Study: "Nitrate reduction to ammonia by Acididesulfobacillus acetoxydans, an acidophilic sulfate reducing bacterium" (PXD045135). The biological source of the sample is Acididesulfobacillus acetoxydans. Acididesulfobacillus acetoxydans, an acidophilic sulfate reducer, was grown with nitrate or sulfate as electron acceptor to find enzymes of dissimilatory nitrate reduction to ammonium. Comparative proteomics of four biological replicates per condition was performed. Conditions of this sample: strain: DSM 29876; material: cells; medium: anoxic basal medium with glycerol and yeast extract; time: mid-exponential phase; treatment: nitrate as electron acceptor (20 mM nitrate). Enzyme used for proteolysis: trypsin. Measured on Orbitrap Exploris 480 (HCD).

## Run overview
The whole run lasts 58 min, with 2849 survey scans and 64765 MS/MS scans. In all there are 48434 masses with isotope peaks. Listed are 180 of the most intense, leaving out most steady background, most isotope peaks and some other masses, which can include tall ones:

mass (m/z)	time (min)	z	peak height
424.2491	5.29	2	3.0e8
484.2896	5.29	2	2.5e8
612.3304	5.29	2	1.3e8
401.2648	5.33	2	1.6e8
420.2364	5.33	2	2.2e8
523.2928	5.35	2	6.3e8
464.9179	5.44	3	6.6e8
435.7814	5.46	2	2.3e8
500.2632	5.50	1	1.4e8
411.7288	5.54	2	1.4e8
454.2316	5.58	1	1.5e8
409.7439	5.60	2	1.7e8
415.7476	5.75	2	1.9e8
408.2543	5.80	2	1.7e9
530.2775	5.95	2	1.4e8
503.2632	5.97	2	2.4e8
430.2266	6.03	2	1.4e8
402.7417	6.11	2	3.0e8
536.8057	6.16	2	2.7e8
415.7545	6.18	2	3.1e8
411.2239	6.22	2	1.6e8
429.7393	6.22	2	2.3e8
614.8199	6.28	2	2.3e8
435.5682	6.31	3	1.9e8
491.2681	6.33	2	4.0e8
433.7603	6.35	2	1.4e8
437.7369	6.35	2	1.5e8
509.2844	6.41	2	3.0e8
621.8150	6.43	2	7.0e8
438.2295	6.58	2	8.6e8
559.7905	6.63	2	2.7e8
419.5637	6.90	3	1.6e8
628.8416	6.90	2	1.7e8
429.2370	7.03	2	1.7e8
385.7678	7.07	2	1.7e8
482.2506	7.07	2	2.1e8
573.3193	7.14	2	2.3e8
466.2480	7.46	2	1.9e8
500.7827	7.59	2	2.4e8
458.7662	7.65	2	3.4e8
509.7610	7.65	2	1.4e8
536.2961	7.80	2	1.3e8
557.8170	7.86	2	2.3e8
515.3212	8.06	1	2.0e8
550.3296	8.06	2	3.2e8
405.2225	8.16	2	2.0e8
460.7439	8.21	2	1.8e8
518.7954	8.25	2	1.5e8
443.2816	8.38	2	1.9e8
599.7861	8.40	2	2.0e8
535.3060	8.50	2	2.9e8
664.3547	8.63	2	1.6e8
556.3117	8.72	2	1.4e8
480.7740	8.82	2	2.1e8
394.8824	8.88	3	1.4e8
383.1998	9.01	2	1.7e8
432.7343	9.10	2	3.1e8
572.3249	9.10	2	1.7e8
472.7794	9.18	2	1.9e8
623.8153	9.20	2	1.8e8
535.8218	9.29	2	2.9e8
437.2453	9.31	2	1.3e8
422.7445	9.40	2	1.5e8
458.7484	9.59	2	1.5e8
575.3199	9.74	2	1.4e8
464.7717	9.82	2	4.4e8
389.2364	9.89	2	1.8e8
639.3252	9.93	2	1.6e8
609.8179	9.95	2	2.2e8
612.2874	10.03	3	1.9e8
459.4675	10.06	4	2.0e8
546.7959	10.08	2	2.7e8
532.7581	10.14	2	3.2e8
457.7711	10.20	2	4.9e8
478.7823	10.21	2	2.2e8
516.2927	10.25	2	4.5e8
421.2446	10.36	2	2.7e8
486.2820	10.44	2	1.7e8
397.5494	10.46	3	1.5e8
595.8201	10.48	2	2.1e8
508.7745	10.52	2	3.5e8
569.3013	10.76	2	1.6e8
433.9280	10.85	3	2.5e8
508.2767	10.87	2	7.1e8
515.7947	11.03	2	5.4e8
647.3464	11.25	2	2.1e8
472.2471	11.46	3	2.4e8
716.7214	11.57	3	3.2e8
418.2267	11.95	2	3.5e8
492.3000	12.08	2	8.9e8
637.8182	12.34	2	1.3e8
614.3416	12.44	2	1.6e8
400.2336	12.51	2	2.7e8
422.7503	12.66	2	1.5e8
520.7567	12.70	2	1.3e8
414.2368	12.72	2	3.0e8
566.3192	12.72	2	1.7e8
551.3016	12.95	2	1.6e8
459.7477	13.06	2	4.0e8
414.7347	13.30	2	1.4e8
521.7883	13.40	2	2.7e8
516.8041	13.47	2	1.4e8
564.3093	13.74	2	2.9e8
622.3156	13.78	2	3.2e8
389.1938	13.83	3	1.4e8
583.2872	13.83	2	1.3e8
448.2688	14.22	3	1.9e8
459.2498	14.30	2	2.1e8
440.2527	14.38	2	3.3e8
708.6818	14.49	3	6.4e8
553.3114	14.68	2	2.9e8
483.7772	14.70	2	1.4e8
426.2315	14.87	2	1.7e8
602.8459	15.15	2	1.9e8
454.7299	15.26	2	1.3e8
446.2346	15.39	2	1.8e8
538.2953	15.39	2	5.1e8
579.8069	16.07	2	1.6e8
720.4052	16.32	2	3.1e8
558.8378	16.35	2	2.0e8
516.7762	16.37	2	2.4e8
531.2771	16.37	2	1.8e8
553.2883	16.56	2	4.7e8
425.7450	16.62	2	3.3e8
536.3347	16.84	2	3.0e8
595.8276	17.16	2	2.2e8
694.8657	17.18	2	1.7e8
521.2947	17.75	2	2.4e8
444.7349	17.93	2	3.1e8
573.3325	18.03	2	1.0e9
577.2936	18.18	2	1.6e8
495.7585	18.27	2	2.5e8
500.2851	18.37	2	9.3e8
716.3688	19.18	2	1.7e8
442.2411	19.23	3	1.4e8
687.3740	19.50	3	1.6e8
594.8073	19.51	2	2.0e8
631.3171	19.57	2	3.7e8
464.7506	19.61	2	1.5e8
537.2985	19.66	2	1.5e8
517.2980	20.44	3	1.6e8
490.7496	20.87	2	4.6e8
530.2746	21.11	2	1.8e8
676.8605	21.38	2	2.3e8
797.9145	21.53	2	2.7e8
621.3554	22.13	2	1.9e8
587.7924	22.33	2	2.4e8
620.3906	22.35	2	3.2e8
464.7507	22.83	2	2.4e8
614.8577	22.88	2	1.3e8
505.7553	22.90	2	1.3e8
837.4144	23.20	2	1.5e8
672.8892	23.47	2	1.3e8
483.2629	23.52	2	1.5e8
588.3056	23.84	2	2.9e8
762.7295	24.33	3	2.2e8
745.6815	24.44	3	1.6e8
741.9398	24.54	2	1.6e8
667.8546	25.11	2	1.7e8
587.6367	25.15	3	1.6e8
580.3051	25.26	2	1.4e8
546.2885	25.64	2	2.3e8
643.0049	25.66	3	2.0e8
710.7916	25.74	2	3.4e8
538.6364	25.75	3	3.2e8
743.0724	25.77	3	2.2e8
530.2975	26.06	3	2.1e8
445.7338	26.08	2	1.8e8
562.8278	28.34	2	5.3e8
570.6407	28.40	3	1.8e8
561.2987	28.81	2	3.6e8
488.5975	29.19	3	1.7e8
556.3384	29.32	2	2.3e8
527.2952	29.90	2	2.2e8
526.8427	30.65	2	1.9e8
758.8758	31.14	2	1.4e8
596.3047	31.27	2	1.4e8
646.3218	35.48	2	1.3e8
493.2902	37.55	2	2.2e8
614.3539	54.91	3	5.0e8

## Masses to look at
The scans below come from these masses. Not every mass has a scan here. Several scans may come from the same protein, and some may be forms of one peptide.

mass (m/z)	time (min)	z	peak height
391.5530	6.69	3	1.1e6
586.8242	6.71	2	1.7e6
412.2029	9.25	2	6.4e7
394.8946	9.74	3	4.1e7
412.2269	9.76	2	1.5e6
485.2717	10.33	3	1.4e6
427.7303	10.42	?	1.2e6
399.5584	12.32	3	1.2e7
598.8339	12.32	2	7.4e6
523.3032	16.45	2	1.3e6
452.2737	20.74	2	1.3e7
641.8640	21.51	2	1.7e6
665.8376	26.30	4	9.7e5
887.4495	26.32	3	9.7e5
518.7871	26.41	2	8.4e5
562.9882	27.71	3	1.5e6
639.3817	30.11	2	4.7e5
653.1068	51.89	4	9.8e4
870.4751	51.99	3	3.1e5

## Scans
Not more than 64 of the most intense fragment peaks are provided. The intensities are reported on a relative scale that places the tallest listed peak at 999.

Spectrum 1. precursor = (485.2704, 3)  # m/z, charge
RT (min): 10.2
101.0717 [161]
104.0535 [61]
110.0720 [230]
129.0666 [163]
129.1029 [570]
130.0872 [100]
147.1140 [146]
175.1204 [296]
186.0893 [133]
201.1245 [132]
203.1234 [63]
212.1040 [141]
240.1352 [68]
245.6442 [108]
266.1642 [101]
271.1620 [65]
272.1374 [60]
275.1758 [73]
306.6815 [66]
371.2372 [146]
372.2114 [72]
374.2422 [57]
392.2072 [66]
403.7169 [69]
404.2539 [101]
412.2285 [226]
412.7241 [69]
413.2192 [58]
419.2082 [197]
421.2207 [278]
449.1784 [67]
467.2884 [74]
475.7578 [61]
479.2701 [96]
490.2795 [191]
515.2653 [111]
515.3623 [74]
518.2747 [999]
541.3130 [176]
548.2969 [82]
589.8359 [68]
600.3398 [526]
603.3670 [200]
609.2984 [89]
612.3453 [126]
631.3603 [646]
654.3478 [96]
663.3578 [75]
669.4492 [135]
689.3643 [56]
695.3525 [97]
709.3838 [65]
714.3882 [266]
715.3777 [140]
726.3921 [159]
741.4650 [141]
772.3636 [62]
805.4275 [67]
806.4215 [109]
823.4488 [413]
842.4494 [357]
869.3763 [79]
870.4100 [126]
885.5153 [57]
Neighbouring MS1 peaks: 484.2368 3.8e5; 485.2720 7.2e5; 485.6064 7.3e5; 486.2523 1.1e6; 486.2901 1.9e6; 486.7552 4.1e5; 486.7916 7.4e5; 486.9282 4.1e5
What each peak is:
110.07: imm H
129.10: y1-18
130.09: y1-17
147.11: y1
186.09: NA internal
212.10: PN internal
266.16: HK internal
271.16: y4^2
272.14: b2
306.68: y5^2
403.72: y7-17^2
404.25: y3
412.23: y7^2
412.72: b7-18^2
413.22: b7-17^2
419.21: b3
479.27: precursor-18^3
490.28: a4
518.27: b4
541.31: y4
548.30: PNAHK internal
589.84: b10^2
603.37: a5
612.35: y5
631.36: b5
654.35: b11^2
726.39: y6
805.43: y7-18
806.42: y7-17
823.45: y7
842.45: b7
Candidate peptides: {"DRFVIPNAHKEK": "confident"}

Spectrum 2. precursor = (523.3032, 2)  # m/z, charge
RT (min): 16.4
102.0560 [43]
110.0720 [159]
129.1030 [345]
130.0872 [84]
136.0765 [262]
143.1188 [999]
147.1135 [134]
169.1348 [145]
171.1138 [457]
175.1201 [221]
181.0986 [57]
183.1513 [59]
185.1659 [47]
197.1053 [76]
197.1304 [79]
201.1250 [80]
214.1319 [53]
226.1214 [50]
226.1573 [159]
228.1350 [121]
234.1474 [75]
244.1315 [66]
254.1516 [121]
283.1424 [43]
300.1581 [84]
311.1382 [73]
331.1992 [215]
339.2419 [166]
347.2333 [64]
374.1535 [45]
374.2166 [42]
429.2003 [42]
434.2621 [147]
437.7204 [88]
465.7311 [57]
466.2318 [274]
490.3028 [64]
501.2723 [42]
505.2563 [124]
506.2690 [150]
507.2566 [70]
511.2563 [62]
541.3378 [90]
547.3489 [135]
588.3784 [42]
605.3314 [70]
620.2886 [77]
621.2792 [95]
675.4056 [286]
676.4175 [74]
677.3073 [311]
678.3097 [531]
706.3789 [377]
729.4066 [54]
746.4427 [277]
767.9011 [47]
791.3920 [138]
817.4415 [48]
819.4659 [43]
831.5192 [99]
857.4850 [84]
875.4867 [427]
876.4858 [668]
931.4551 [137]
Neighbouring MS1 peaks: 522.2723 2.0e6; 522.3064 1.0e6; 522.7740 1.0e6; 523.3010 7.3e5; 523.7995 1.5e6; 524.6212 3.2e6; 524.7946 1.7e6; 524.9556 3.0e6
What each peak is:
102.06: imm E
129.10: y1-18
130.09: y1-17
143.12: a2
147.11: y1
171.11: b2
234.15: y2
300.16: b3
347.23: y3
434.26: y4
547.35: y5
675.41: y7
729.41: y8-17
746.44: y8
857.49: y9-18
875.49: y9
Candidate peptides: {"AVEAGALSLSK": "confident"}
Apparently also in the isolation window: AVGITDTTLR, charge 2, m/z 523.80; its peaks: y1 175.12, b3 228.14, y4 490.30, y5 605.33, y6 706.38, y7 819.47, y8 876.49

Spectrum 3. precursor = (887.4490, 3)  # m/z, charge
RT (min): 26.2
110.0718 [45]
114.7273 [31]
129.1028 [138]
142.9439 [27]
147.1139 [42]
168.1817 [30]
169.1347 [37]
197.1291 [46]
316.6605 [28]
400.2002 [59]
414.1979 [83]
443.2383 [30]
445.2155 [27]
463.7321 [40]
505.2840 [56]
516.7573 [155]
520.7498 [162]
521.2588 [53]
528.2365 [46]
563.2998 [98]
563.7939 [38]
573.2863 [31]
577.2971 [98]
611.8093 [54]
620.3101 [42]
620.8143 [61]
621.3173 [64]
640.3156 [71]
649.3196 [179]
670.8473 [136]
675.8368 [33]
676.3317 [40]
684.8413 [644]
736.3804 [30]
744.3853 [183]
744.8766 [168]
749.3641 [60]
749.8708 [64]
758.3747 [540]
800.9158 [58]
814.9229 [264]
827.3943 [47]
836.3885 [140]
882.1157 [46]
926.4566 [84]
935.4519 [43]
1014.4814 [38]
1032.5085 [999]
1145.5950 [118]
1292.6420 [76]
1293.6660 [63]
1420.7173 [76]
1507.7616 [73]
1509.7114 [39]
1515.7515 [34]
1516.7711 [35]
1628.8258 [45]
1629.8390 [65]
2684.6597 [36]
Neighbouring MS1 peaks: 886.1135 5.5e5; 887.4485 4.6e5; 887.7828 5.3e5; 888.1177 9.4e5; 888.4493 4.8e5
What each peak is:
110.07: imm H
129.10: y1-18
147.11: y1
169.13: PV-28 internal
197.13: PV internal
414.20: b9^2
463.73: b10^2
505.28: y5
516.76: y10^2
520.75: b12^2
528.24: PVSED internal
577.30: b13^2
611.81: b14-18^2
620.31: y6
620.81: b14^2
621.32: b14^2 isotope
640.32: b15-18^2
649.32: b15^2
675.84: b16-18^2
676.33: b16-17^2
684.84: b16^2
749.36: y7
749.87: b17-17^2
758.37: b17^2
814.92: b18^2
827.39: b9
836.39: y8
926.46: b10
935.45: y9
1014.48: y10-18
1032.51: y10
1145.60: y11
1292.64: y12
1420.72: y14
1507.76: y15
1515.75: b17
1628.83: b18
1629.84: b18 isotope
Candidate peptides: {"KGGAMASSHVGGLSGAFIPVSEDAGMVK": "confident"}

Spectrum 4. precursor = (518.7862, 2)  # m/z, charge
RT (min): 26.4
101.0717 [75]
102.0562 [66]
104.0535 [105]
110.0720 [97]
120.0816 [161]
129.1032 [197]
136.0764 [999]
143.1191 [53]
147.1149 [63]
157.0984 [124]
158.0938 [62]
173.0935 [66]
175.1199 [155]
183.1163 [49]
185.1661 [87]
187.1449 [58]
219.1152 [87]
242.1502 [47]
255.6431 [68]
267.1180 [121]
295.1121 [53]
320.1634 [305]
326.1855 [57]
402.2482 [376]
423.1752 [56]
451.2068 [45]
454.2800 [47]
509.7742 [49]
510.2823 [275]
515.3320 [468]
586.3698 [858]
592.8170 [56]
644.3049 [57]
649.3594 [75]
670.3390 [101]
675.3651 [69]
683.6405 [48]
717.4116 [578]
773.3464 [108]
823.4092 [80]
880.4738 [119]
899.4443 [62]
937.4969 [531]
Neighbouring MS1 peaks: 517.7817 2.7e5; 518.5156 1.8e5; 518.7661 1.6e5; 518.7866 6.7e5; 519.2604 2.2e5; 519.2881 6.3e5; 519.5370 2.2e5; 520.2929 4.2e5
What each peak is:
104.05: imm M
129.10: a2
136.08: imm Y
157.10: b2
158.09: y1-17
175.12: y1
242.15: ALG internal
267.12: YM-28 internal
295.11: YM internal
320.16: b3
402.25: y4
423.18: GYMA internal
451.21: b4
515.33: y5
586.37: y6
717.41: y7
880.47: y8
937.50: y9
Candidate peptides: {"VGYMALGLGR": "confident"}

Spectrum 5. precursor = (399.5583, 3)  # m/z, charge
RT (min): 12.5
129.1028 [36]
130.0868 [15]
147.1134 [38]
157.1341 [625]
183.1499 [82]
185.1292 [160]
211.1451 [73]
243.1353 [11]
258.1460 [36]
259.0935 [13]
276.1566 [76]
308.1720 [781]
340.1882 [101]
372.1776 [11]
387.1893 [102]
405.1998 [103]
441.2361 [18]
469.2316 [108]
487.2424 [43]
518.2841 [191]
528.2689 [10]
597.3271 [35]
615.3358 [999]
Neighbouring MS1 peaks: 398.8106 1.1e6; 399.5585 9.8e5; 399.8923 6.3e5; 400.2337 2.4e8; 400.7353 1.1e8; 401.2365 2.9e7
What each peak is:
129.10: y1-18
130.09: y1-17
147.11: y1
Candidate peptides: {"DRFVIPNAHK": "possible"}

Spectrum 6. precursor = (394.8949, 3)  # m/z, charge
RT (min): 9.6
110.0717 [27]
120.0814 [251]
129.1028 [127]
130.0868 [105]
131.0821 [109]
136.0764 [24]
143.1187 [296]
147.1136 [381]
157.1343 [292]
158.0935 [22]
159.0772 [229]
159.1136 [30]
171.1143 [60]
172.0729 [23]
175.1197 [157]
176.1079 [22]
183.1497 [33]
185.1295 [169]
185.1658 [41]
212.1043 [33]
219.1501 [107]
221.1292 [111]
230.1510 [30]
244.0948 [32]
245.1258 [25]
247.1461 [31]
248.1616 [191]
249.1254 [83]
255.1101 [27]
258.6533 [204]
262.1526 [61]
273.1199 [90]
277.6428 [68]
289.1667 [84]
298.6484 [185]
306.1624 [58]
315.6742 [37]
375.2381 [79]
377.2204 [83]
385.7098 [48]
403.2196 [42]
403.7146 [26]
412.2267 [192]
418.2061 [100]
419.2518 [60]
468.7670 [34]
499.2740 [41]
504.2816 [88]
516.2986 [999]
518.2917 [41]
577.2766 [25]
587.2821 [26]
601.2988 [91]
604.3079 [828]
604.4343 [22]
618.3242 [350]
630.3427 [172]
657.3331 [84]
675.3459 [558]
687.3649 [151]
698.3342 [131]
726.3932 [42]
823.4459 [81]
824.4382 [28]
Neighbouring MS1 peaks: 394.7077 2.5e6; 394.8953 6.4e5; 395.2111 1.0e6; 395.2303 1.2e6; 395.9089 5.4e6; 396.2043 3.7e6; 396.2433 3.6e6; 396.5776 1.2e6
Against scan 1, this peptide measures about 271.13 Da lighter. The peaks in common include scan 1's y1, y6, y7 and y7^2. Moved by the same mass: that scan's b4 to 247.15 (b2 here).
What each peak is:
110.07: imm H
120.08: imm F
129.10: y1-18
130.09: y1-17
147.11: y1
219.15: a2
247.15: b2
262.15: y4-18^2
403.22: y7-18^2
403.71: y7-17^2
412.23: y7^2
468.77: y8^2
726.39: y6
823.45: y7
Candidate peptides: {"FVIPNAHKEK": "confident"}

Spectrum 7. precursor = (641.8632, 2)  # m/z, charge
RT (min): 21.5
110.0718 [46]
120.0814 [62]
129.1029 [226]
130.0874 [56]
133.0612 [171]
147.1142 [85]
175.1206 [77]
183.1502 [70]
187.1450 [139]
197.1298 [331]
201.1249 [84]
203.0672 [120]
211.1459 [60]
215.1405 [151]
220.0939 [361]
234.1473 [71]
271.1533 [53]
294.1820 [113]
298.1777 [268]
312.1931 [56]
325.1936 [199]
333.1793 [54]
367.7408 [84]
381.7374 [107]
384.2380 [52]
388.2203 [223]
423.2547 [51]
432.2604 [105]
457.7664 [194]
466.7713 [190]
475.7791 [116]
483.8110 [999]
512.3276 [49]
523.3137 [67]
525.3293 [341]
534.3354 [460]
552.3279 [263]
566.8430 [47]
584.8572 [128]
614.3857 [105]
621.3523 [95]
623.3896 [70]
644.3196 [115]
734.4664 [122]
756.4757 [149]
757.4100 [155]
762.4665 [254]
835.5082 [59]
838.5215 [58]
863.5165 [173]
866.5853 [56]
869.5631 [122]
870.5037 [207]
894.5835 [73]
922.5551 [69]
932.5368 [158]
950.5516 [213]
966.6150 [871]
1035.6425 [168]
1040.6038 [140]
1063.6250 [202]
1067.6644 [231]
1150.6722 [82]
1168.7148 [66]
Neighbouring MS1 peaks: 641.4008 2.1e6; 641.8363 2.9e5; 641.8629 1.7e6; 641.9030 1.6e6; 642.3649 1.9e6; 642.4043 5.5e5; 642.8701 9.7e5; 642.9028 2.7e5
What each peak is:
133.06: y1
203.07: y2-17
220.09: y2
271.15: b3
294.18: PIT-18 internal
312.19: PIT internal
325.19: b7^2
333.18: y3
381.74: b8^2
384.24: b4
423.25: b9-18^2
432.26: b9^2
466.77: b10-18^2
475.78: b10^2
523.31: b11-18^2
552.33: b6
762.47: b8
863.52: b9
922.56: a10
932.54: b10-18
950.55: b10
1035.64: a11
1063.63: b11
1150.67: b12
Candidate peptides: {"GGRIPAPITSLSN": "confident"}
Apparently also in the isolation window: LTTPLIRVPGSK, charge 2, m/z 641.40; its peaks: y1 147.11, b2 215.14, y2 234.15, y4 388.22, y7 756.48, y8 869.56, b8 894.58, y9 966.62, y10 1067.66, y11 1168.71

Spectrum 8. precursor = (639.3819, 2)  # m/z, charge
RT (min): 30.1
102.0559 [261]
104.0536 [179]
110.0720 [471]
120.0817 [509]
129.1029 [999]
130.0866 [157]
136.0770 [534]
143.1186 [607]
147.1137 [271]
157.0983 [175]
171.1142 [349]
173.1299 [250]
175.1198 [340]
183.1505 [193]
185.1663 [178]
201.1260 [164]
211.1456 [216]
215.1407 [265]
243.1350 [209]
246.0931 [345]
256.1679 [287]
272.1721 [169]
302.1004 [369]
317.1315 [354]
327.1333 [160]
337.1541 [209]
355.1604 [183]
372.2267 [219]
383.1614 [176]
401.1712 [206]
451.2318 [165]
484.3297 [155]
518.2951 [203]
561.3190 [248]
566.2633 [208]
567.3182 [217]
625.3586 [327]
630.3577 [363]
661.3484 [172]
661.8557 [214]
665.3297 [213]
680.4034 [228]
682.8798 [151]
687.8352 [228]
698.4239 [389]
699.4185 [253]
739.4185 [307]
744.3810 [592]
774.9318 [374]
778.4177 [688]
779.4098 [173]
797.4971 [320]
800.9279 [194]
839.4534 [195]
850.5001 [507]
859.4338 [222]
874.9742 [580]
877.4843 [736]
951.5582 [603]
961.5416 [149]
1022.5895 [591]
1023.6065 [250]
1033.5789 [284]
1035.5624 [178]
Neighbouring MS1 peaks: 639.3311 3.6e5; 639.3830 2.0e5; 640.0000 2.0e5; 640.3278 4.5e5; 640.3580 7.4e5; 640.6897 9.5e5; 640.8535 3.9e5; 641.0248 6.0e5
What each peak is:
129.10: a2
130.09: y1-17
136.08: imm Y
147.11: y1
157.10: b2
256.17: b3
567.32: y5
680.40: y6
951.56: y9
1022.59: y10
Candidate peptides: {"VGVATGIISGLYK": "confident"}

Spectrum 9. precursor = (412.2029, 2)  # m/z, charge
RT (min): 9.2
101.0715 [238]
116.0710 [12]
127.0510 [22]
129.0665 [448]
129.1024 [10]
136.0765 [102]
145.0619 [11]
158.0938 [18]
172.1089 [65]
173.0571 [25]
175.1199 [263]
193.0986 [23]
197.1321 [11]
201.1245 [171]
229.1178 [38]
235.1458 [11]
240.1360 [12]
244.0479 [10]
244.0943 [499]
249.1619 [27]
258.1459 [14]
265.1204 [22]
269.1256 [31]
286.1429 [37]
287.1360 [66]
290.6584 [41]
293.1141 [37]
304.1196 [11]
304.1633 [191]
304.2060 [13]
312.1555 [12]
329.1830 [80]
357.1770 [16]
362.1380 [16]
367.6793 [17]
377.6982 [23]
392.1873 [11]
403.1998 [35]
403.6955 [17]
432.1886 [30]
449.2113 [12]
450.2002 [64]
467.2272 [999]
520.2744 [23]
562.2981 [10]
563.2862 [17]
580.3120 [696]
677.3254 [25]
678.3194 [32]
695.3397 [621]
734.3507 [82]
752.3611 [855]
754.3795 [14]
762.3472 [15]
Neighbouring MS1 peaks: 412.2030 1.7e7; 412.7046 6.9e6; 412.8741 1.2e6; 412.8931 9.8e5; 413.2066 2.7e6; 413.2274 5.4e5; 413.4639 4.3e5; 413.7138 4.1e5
What each peak is:
101.07: a2
129.07: b2
136.08: imm Y
145.06: GD-28 internal
158.09: y1-17
173.06: GD internal
175.12: y1
201.12: DL-28 internal
229.12: DL internal
244.09: b3
265.12: YE-28 internal
286.14: GDL internal
287.14: y2-17
290.66: y4^2
293.11: YE internal
304.16: y2
329.18: a4
357.18: b4
367.68: y6-18^2
403.20: precursor-18^2
450.20: y3-17
467.23: y3
562.30: y4-18
563.29: y4-17
580.31: y4
677.33: y5-18
678.32: y5-17
695.34: y5
734.35: y6-18
752.36: y6
Candidate peptides: {"AGDLYER": "confident"}

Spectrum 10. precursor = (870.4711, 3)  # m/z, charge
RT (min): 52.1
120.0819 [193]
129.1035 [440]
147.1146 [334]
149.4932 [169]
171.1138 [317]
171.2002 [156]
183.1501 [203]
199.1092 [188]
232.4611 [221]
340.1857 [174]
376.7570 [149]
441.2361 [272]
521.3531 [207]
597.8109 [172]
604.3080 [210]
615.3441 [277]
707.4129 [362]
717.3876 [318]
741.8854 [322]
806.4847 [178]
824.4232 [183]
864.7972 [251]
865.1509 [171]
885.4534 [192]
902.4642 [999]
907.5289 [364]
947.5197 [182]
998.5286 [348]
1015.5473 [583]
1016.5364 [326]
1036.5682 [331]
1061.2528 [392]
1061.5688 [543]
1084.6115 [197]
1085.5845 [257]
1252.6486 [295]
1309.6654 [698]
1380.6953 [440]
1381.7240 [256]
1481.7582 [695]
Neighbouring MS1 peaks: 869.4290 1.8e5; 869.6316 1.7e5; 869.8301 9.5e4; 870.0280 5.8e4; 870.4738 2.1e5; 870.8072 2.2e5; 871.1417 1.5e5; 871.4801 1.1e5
What each peak is:
120.08: imm F
129.10: y1-18
147.11: y1
171.11: a2
199.11: b2
340.19: PIE internal
441.24: b4
521.35: y4
604.31: b5
707.41: y6
717.39: b6
806.48: y7
864.80: precursor-17^3
885.45: b8-17
902.46: b8
907.53: y8
998.53: b9-17
1015.55: b9
1036.57: y9
1252.65: y11
1309.67: y12
1380.70: y13
1481.76: y14
Candidate peptides: {"TPIEYLANLLTAGDTETVADVFKK": "confident"}

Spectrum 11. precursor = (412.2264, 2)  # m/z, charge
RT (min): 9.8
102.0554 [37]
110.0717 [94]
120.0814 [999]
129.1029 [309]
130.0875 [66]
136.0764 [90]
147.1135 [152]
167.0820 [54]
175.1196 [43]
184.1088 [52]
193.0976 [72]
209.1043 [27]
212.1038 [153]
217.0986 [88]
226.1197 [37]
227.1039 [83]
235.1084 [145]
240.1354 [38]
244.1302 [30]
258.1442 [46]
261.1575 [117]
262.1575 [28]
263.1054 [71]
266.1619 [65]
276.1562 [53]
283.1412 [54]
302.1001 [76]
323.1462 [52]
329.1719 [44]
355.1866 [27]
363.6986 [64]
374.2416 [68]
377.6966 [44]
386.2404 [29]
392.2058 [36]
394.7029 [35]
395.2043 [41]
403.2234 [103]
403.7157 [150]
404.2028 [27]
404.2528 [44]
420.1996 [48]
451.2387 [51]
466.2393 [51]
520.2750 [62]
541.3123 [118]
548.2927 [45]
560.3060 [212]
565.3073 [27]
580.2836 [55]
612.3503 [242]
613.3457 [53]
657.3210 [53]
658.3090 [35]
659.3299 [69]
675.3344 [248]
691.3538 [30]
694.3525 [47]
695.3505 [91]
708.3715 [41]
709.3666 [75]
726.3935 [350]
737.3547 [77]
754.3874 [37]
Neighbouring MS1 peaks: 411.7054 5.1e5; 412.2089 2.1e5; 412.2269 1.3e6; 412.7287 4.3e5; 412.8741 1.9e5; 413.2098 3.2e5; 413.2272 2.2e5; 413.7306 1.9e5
Compared with scan 1, this peptide measures about 630.35 Da lighter. The peaks in common include scan 1's y1, y3, y4, y5 and y6. Moved by the same mass: scan 1's b7 to 212.10 (b2 here).
What each peak is:
102.06: imm E
110.07: imm H
129.10: y1-18
130.09: y1-17
147.11: y1
184.11: a2
212.10: b2
258.14: y2-18
262.16: y4-18^2
276.16: y2
283.14: b3
323.15: NAH internal
355.19: y6-17^2
363.70: y6^2
386.24: y3-18
392.21: a4
395.20: HKE internal
403.22: precursor-18^2
403.72: precursor-17^2
404.25: y3
420.20: b4
466.24: AHKE internal
541.31: y4
548.29: b5
612.35: y5
659.33: b6-18
709.37: y6-17
726.39: y6
Candidate peptides: {"PNAHKEK": "confident"}

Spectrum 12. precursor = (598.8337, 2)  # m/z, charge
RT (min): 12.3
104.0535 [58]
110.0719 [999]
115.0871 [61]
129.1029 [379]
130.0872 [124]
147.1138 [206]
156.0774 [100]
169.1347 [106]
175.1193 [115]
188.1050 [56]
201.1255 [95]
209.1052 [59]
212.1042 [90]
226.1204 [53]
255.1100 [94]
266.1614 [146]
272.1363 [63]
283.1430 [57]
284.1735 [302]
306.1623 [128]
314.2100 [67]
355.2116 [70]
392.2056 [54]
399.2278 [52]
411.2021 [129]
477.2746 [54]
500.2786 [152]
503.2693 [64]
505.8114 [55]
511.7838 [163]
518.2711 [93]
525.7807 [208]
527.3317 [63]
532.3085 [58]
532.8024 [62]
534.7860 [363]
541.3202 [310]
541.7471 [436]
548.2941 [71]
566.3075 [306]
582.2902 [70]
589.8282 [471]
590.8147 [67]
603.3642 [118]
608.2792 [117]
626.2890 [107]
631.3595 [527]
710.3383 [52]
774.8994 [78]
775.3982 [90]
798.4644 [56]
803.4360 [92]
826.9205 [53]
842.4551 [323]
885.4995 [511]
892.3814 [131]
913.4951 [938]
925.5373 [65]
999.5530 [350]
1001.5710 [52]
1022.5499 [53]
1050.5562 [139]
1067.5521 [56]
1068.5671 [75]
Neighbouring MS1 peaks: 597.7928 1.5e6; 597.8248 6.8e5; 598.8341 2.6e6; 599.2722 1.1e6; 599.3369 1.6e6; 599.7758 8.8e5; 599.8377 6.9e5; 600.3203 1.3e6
Against scan 1, this peptide measures about 257.14 Da lighter. Recurring here: scan 1's b2, b4, b5, b7 and y1. Shifted by that mass, divided by the ion's charge: scan 1's b11^2 to 525.78 (b9^2 here), y4 to 284.17 (y2 here), y5 to 355.21 (y3 here), y7 to 566.31 (y5 here).
What each peak is:
110.07: imm H
129.10: y1-18
130.09: y1-17
147.11: y1
209.11: AH internal
212.10: PN internal
255.11: b2-17
266.16: y2-18
272.14: b2
283.14: PNA internal
284.17: y2
355.21: y3
518.27: b4
525.78: b9^2
532.80: y9-17^2
541.32: y9^2
566.31: y5
589.83: precursor-18^2
603.36: a5
631.36: b5
842.46: b7
885.50: a8
913.50: b8
925.54: y8
1050.56: b9
Candidate peptides: {"DRFVIPNAHK": "confident"}

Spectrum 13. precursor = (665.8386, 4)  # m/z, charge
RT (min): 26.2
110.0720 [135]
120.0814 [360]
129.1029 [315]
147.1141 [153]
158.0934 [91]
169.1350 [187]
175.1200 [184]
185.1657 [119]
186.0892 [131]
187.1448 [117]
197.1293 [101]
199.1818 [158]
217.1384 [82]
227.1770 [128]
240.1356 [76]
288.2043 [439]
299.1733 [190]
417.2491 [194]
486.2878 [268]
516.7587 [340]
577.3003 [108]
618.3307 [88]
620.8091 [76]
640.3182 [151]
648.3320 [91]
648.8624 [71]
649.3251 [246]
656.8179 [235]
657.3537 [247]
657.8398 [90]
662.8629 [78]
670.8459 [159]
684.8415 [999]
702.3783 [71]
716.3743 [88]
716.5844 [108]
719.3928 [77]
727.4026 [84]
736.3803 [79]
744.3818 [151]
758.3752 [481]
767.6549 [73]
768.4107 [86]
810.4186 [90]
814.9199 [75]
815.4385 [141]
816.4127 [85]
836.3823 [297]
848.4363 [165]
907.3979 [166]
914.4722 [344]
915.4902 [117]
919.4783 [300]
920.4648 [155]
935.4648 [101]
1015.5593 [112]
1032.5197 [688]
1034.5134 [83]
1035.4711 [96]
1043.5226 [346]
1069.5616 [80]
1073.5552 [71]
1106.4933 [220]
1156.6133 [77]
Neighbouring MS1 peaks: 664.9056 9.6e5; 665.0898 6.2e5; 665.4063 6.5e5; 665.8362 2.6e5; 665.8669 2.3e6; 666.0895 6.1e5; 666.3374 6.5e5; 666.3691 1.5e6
Same neutral mass as scan 3, in a different charge state and at about the same time. Shared peaks include that scan's b16^2, b17^2, b18^2, y1, y8, y9, y10 and y10^2.
What each peak is:
110.07: imm H
120.08: imm F
129.10: y1-18
147.11: y1
186.09: GGA internal
516.76: y10^2
577.30: b13^2
620.81: b14^2
640.32: b15-18^2
649.33: b15^2
684.84: b16^2
758.38: b17^2
814.92: b18^2
836.38: y8
935.46: y9
1032.52: y10
Candidate peptides: {"KGGAMASSHVGGLSGAFIPVSEDAGMVK": "probable"}

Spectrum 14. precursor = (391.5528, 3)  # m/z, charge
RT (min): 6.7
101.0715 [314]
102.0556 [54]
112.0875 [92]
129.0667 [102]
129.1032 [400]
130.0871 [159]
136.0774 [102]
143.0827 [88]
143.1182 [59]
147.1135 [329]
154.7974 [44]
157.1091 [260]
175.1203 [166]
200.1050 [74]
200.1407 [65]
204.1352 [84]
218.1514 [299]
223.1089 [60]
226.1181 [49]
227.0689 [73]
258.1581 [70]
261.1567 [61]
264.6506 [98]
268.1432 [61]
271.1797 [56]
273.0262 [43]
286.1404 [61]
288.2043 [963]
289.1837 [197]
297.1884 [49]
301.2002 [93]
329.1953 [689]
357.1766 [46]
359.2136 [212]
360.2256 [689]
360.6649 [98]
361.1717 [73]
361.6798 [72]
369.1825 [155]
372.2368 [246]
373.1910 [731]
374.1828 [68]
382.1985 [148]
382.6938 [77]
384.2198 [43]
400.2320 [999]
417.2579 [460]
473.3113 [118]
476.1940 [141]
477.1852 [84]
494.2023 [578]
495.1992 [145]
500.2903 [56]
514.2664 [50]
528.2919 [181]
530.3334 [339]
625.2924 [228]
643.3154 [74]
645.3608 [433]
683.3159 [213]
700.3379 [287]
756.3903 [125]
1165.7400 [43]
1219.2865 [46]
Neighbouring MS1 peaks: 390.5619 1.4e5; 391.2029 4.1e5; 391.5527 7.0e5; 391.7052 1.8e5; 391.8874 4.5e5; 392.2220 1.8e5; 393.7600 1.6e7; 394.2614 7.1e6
What each peak is:
101.07: imm Q
112.09: imm R-17
129.10: y1-18
130.09: y1-17
143.08: AA internal
147.11: y1
200.11: AQ internal
200.14: y2-18
218.15: y2
258.16: b2
264.65: b5^2
271.18: y3-18
286.14: DGL internal
301.20: a3
329.20: b3
357.18: DGLA internal
360.23: y4
372.24: a4
400.23: b4
473.31: y5
528.29: b5
530.33: y6
643.32: b6
645.36: y7
683.32: b7-17
700.34: b7
756.39: y8-17
Candidate peptides: {"RTAAQDGLAAAK": "confident"}

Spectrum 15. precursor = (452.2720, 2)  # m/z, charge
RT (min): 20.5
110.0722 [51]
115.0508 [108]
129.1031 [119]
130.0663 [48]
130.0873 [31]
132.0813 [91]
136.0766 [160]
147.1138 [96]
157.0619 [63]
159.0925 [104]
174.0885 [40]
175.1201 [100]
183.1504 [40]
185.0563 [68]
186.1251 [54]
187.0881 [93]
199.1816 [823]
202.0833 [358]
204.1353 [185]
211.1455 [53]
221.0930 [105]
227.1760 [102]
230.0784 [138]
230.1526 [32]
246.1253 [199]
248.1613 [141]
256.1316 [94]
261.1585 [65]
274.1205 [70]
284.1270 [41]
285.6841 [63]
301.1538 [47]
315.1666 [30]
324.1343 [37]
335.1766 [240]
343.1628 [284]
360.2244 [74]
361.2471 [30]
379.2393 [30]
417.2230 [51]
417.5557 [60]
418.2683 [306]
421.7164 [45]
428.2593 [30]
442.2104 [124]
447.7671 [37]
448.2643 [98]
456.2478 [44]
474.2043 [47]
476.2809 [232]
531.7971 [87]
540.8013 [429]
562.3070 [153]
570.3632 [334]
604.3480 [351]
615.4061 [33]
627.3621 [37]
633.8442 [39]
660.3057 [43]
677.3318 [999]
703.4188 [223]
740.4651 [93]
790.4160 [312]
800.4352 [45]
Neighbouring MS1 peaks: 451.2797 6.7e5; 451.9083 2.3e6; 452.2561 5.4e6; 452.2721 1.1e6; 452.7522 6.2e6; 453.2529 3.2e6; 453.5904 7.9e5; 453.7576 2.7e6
What each peak is:
129.10: y1-18
130.09: y1-17
136.08: imm Y
147.11: y1
221.09: b2
261.16: y2
285.68: y5^2
360.22: y3
570.36: y5
740.47: y7
Candidate peptides: {"YGIPIVNK": "probable"}
Apparently also in the isolation window: LIDNLMGK, charge 2, m/z 452.26; its peaks: y2 204.14, b2 227.18, y3 335.18, b4 456.25, y5 562.31, y6 677.33, y7 790.42

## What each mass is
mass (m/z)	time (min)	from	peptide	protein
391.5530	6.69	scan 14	RTAAQDGLAAAK	UPF0210 protein DEACI_1811 (A0A8S0W2Z5)
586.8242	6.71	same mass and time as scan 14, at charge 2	RTAAQDGLAAAK	UPF0210 protein DEACI_1811 (A0A8S0W2Z5)
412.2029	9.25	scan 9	AGDLYER	Nitrate reductase (A0A8S0VWC2)
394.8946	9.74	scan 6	FVIPNAHKEK	Nitrate reductase (A0A8S0VWC2)
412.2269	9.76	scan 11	PNAHKEK	Nitrate reductase (A0A8S0VWC2)
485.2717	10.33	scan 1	DRFVIPNAHKEK	Nitrate reductase (A0A8S0VWC2)
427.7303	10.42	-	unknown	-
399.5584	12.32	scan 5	DRFVIPNAHK (uncertain)	Nitrate reductase (A0A8S0VWC2), if the peptide is right
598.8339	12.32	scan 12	DRFVIPNAHK	Nitrate reductase (A0A8S0VWC2)
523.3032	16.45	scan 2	AVEAGALSLSK	UPF0210 protein DEACI_1811 (A0A8S0W2Z5)
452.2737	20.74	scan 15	YGIPIVNK	UPF0210 protein DEACI_1811 (A0A8S0W2Z5)
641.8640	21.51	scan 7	GGRIPAPITSLSN	UPF0210 protein DEACI_1811 (A0A8S0W2Z5)
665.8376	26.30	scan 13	KGGAMASSHVGGLSGAFIPVSEDAGMVK	UPF0210 protein DEACI_1811 (A0A8S0W2Z5)
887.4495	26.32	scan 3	KGGAMASSHVGGLSGAFIPVSEDAGMVK	UPF0210 protein DEACI_1811 (A0A8S0W2Z5)
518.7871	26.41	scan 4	VGYMALGLGR	HD/PDEase domain protein (A0A8S0XA45)
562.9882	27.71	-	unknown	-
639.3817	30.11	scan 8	VGVATGIISGLYK	Glycerol-1-phosphate dehydrogenase [NAD(P)+] (A0A8S0WF95)
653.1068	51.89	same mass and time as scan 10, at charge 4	TPIEYLANLLTAGDTETVADVFKK	Nitrate reductase (A0A8S0VWC2)
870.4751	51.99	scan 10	TPIEYLANLLTAGDTETVADVFKK	Nitrate reductase (A0A8S0VWC2)

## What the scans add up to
- Scans 1, 6, 9, 10, 11 and 12: 6 peptides of Nitrate reductase (DEACI_1356, A0A8S0VWC2). These scans cover residues 385-408 and 454-472 of its 481 residues. Scan 5 may belong here too.
- Scans 2, 3, 7, 13, 14 and 15: 5 peptides of UPF0210 protein DEACI_1811 (DEACI_1811, A0A8S0W2Z5). These scans cover residues 70-77, 178-189, 319-357 and 443-455 of its 455 residues.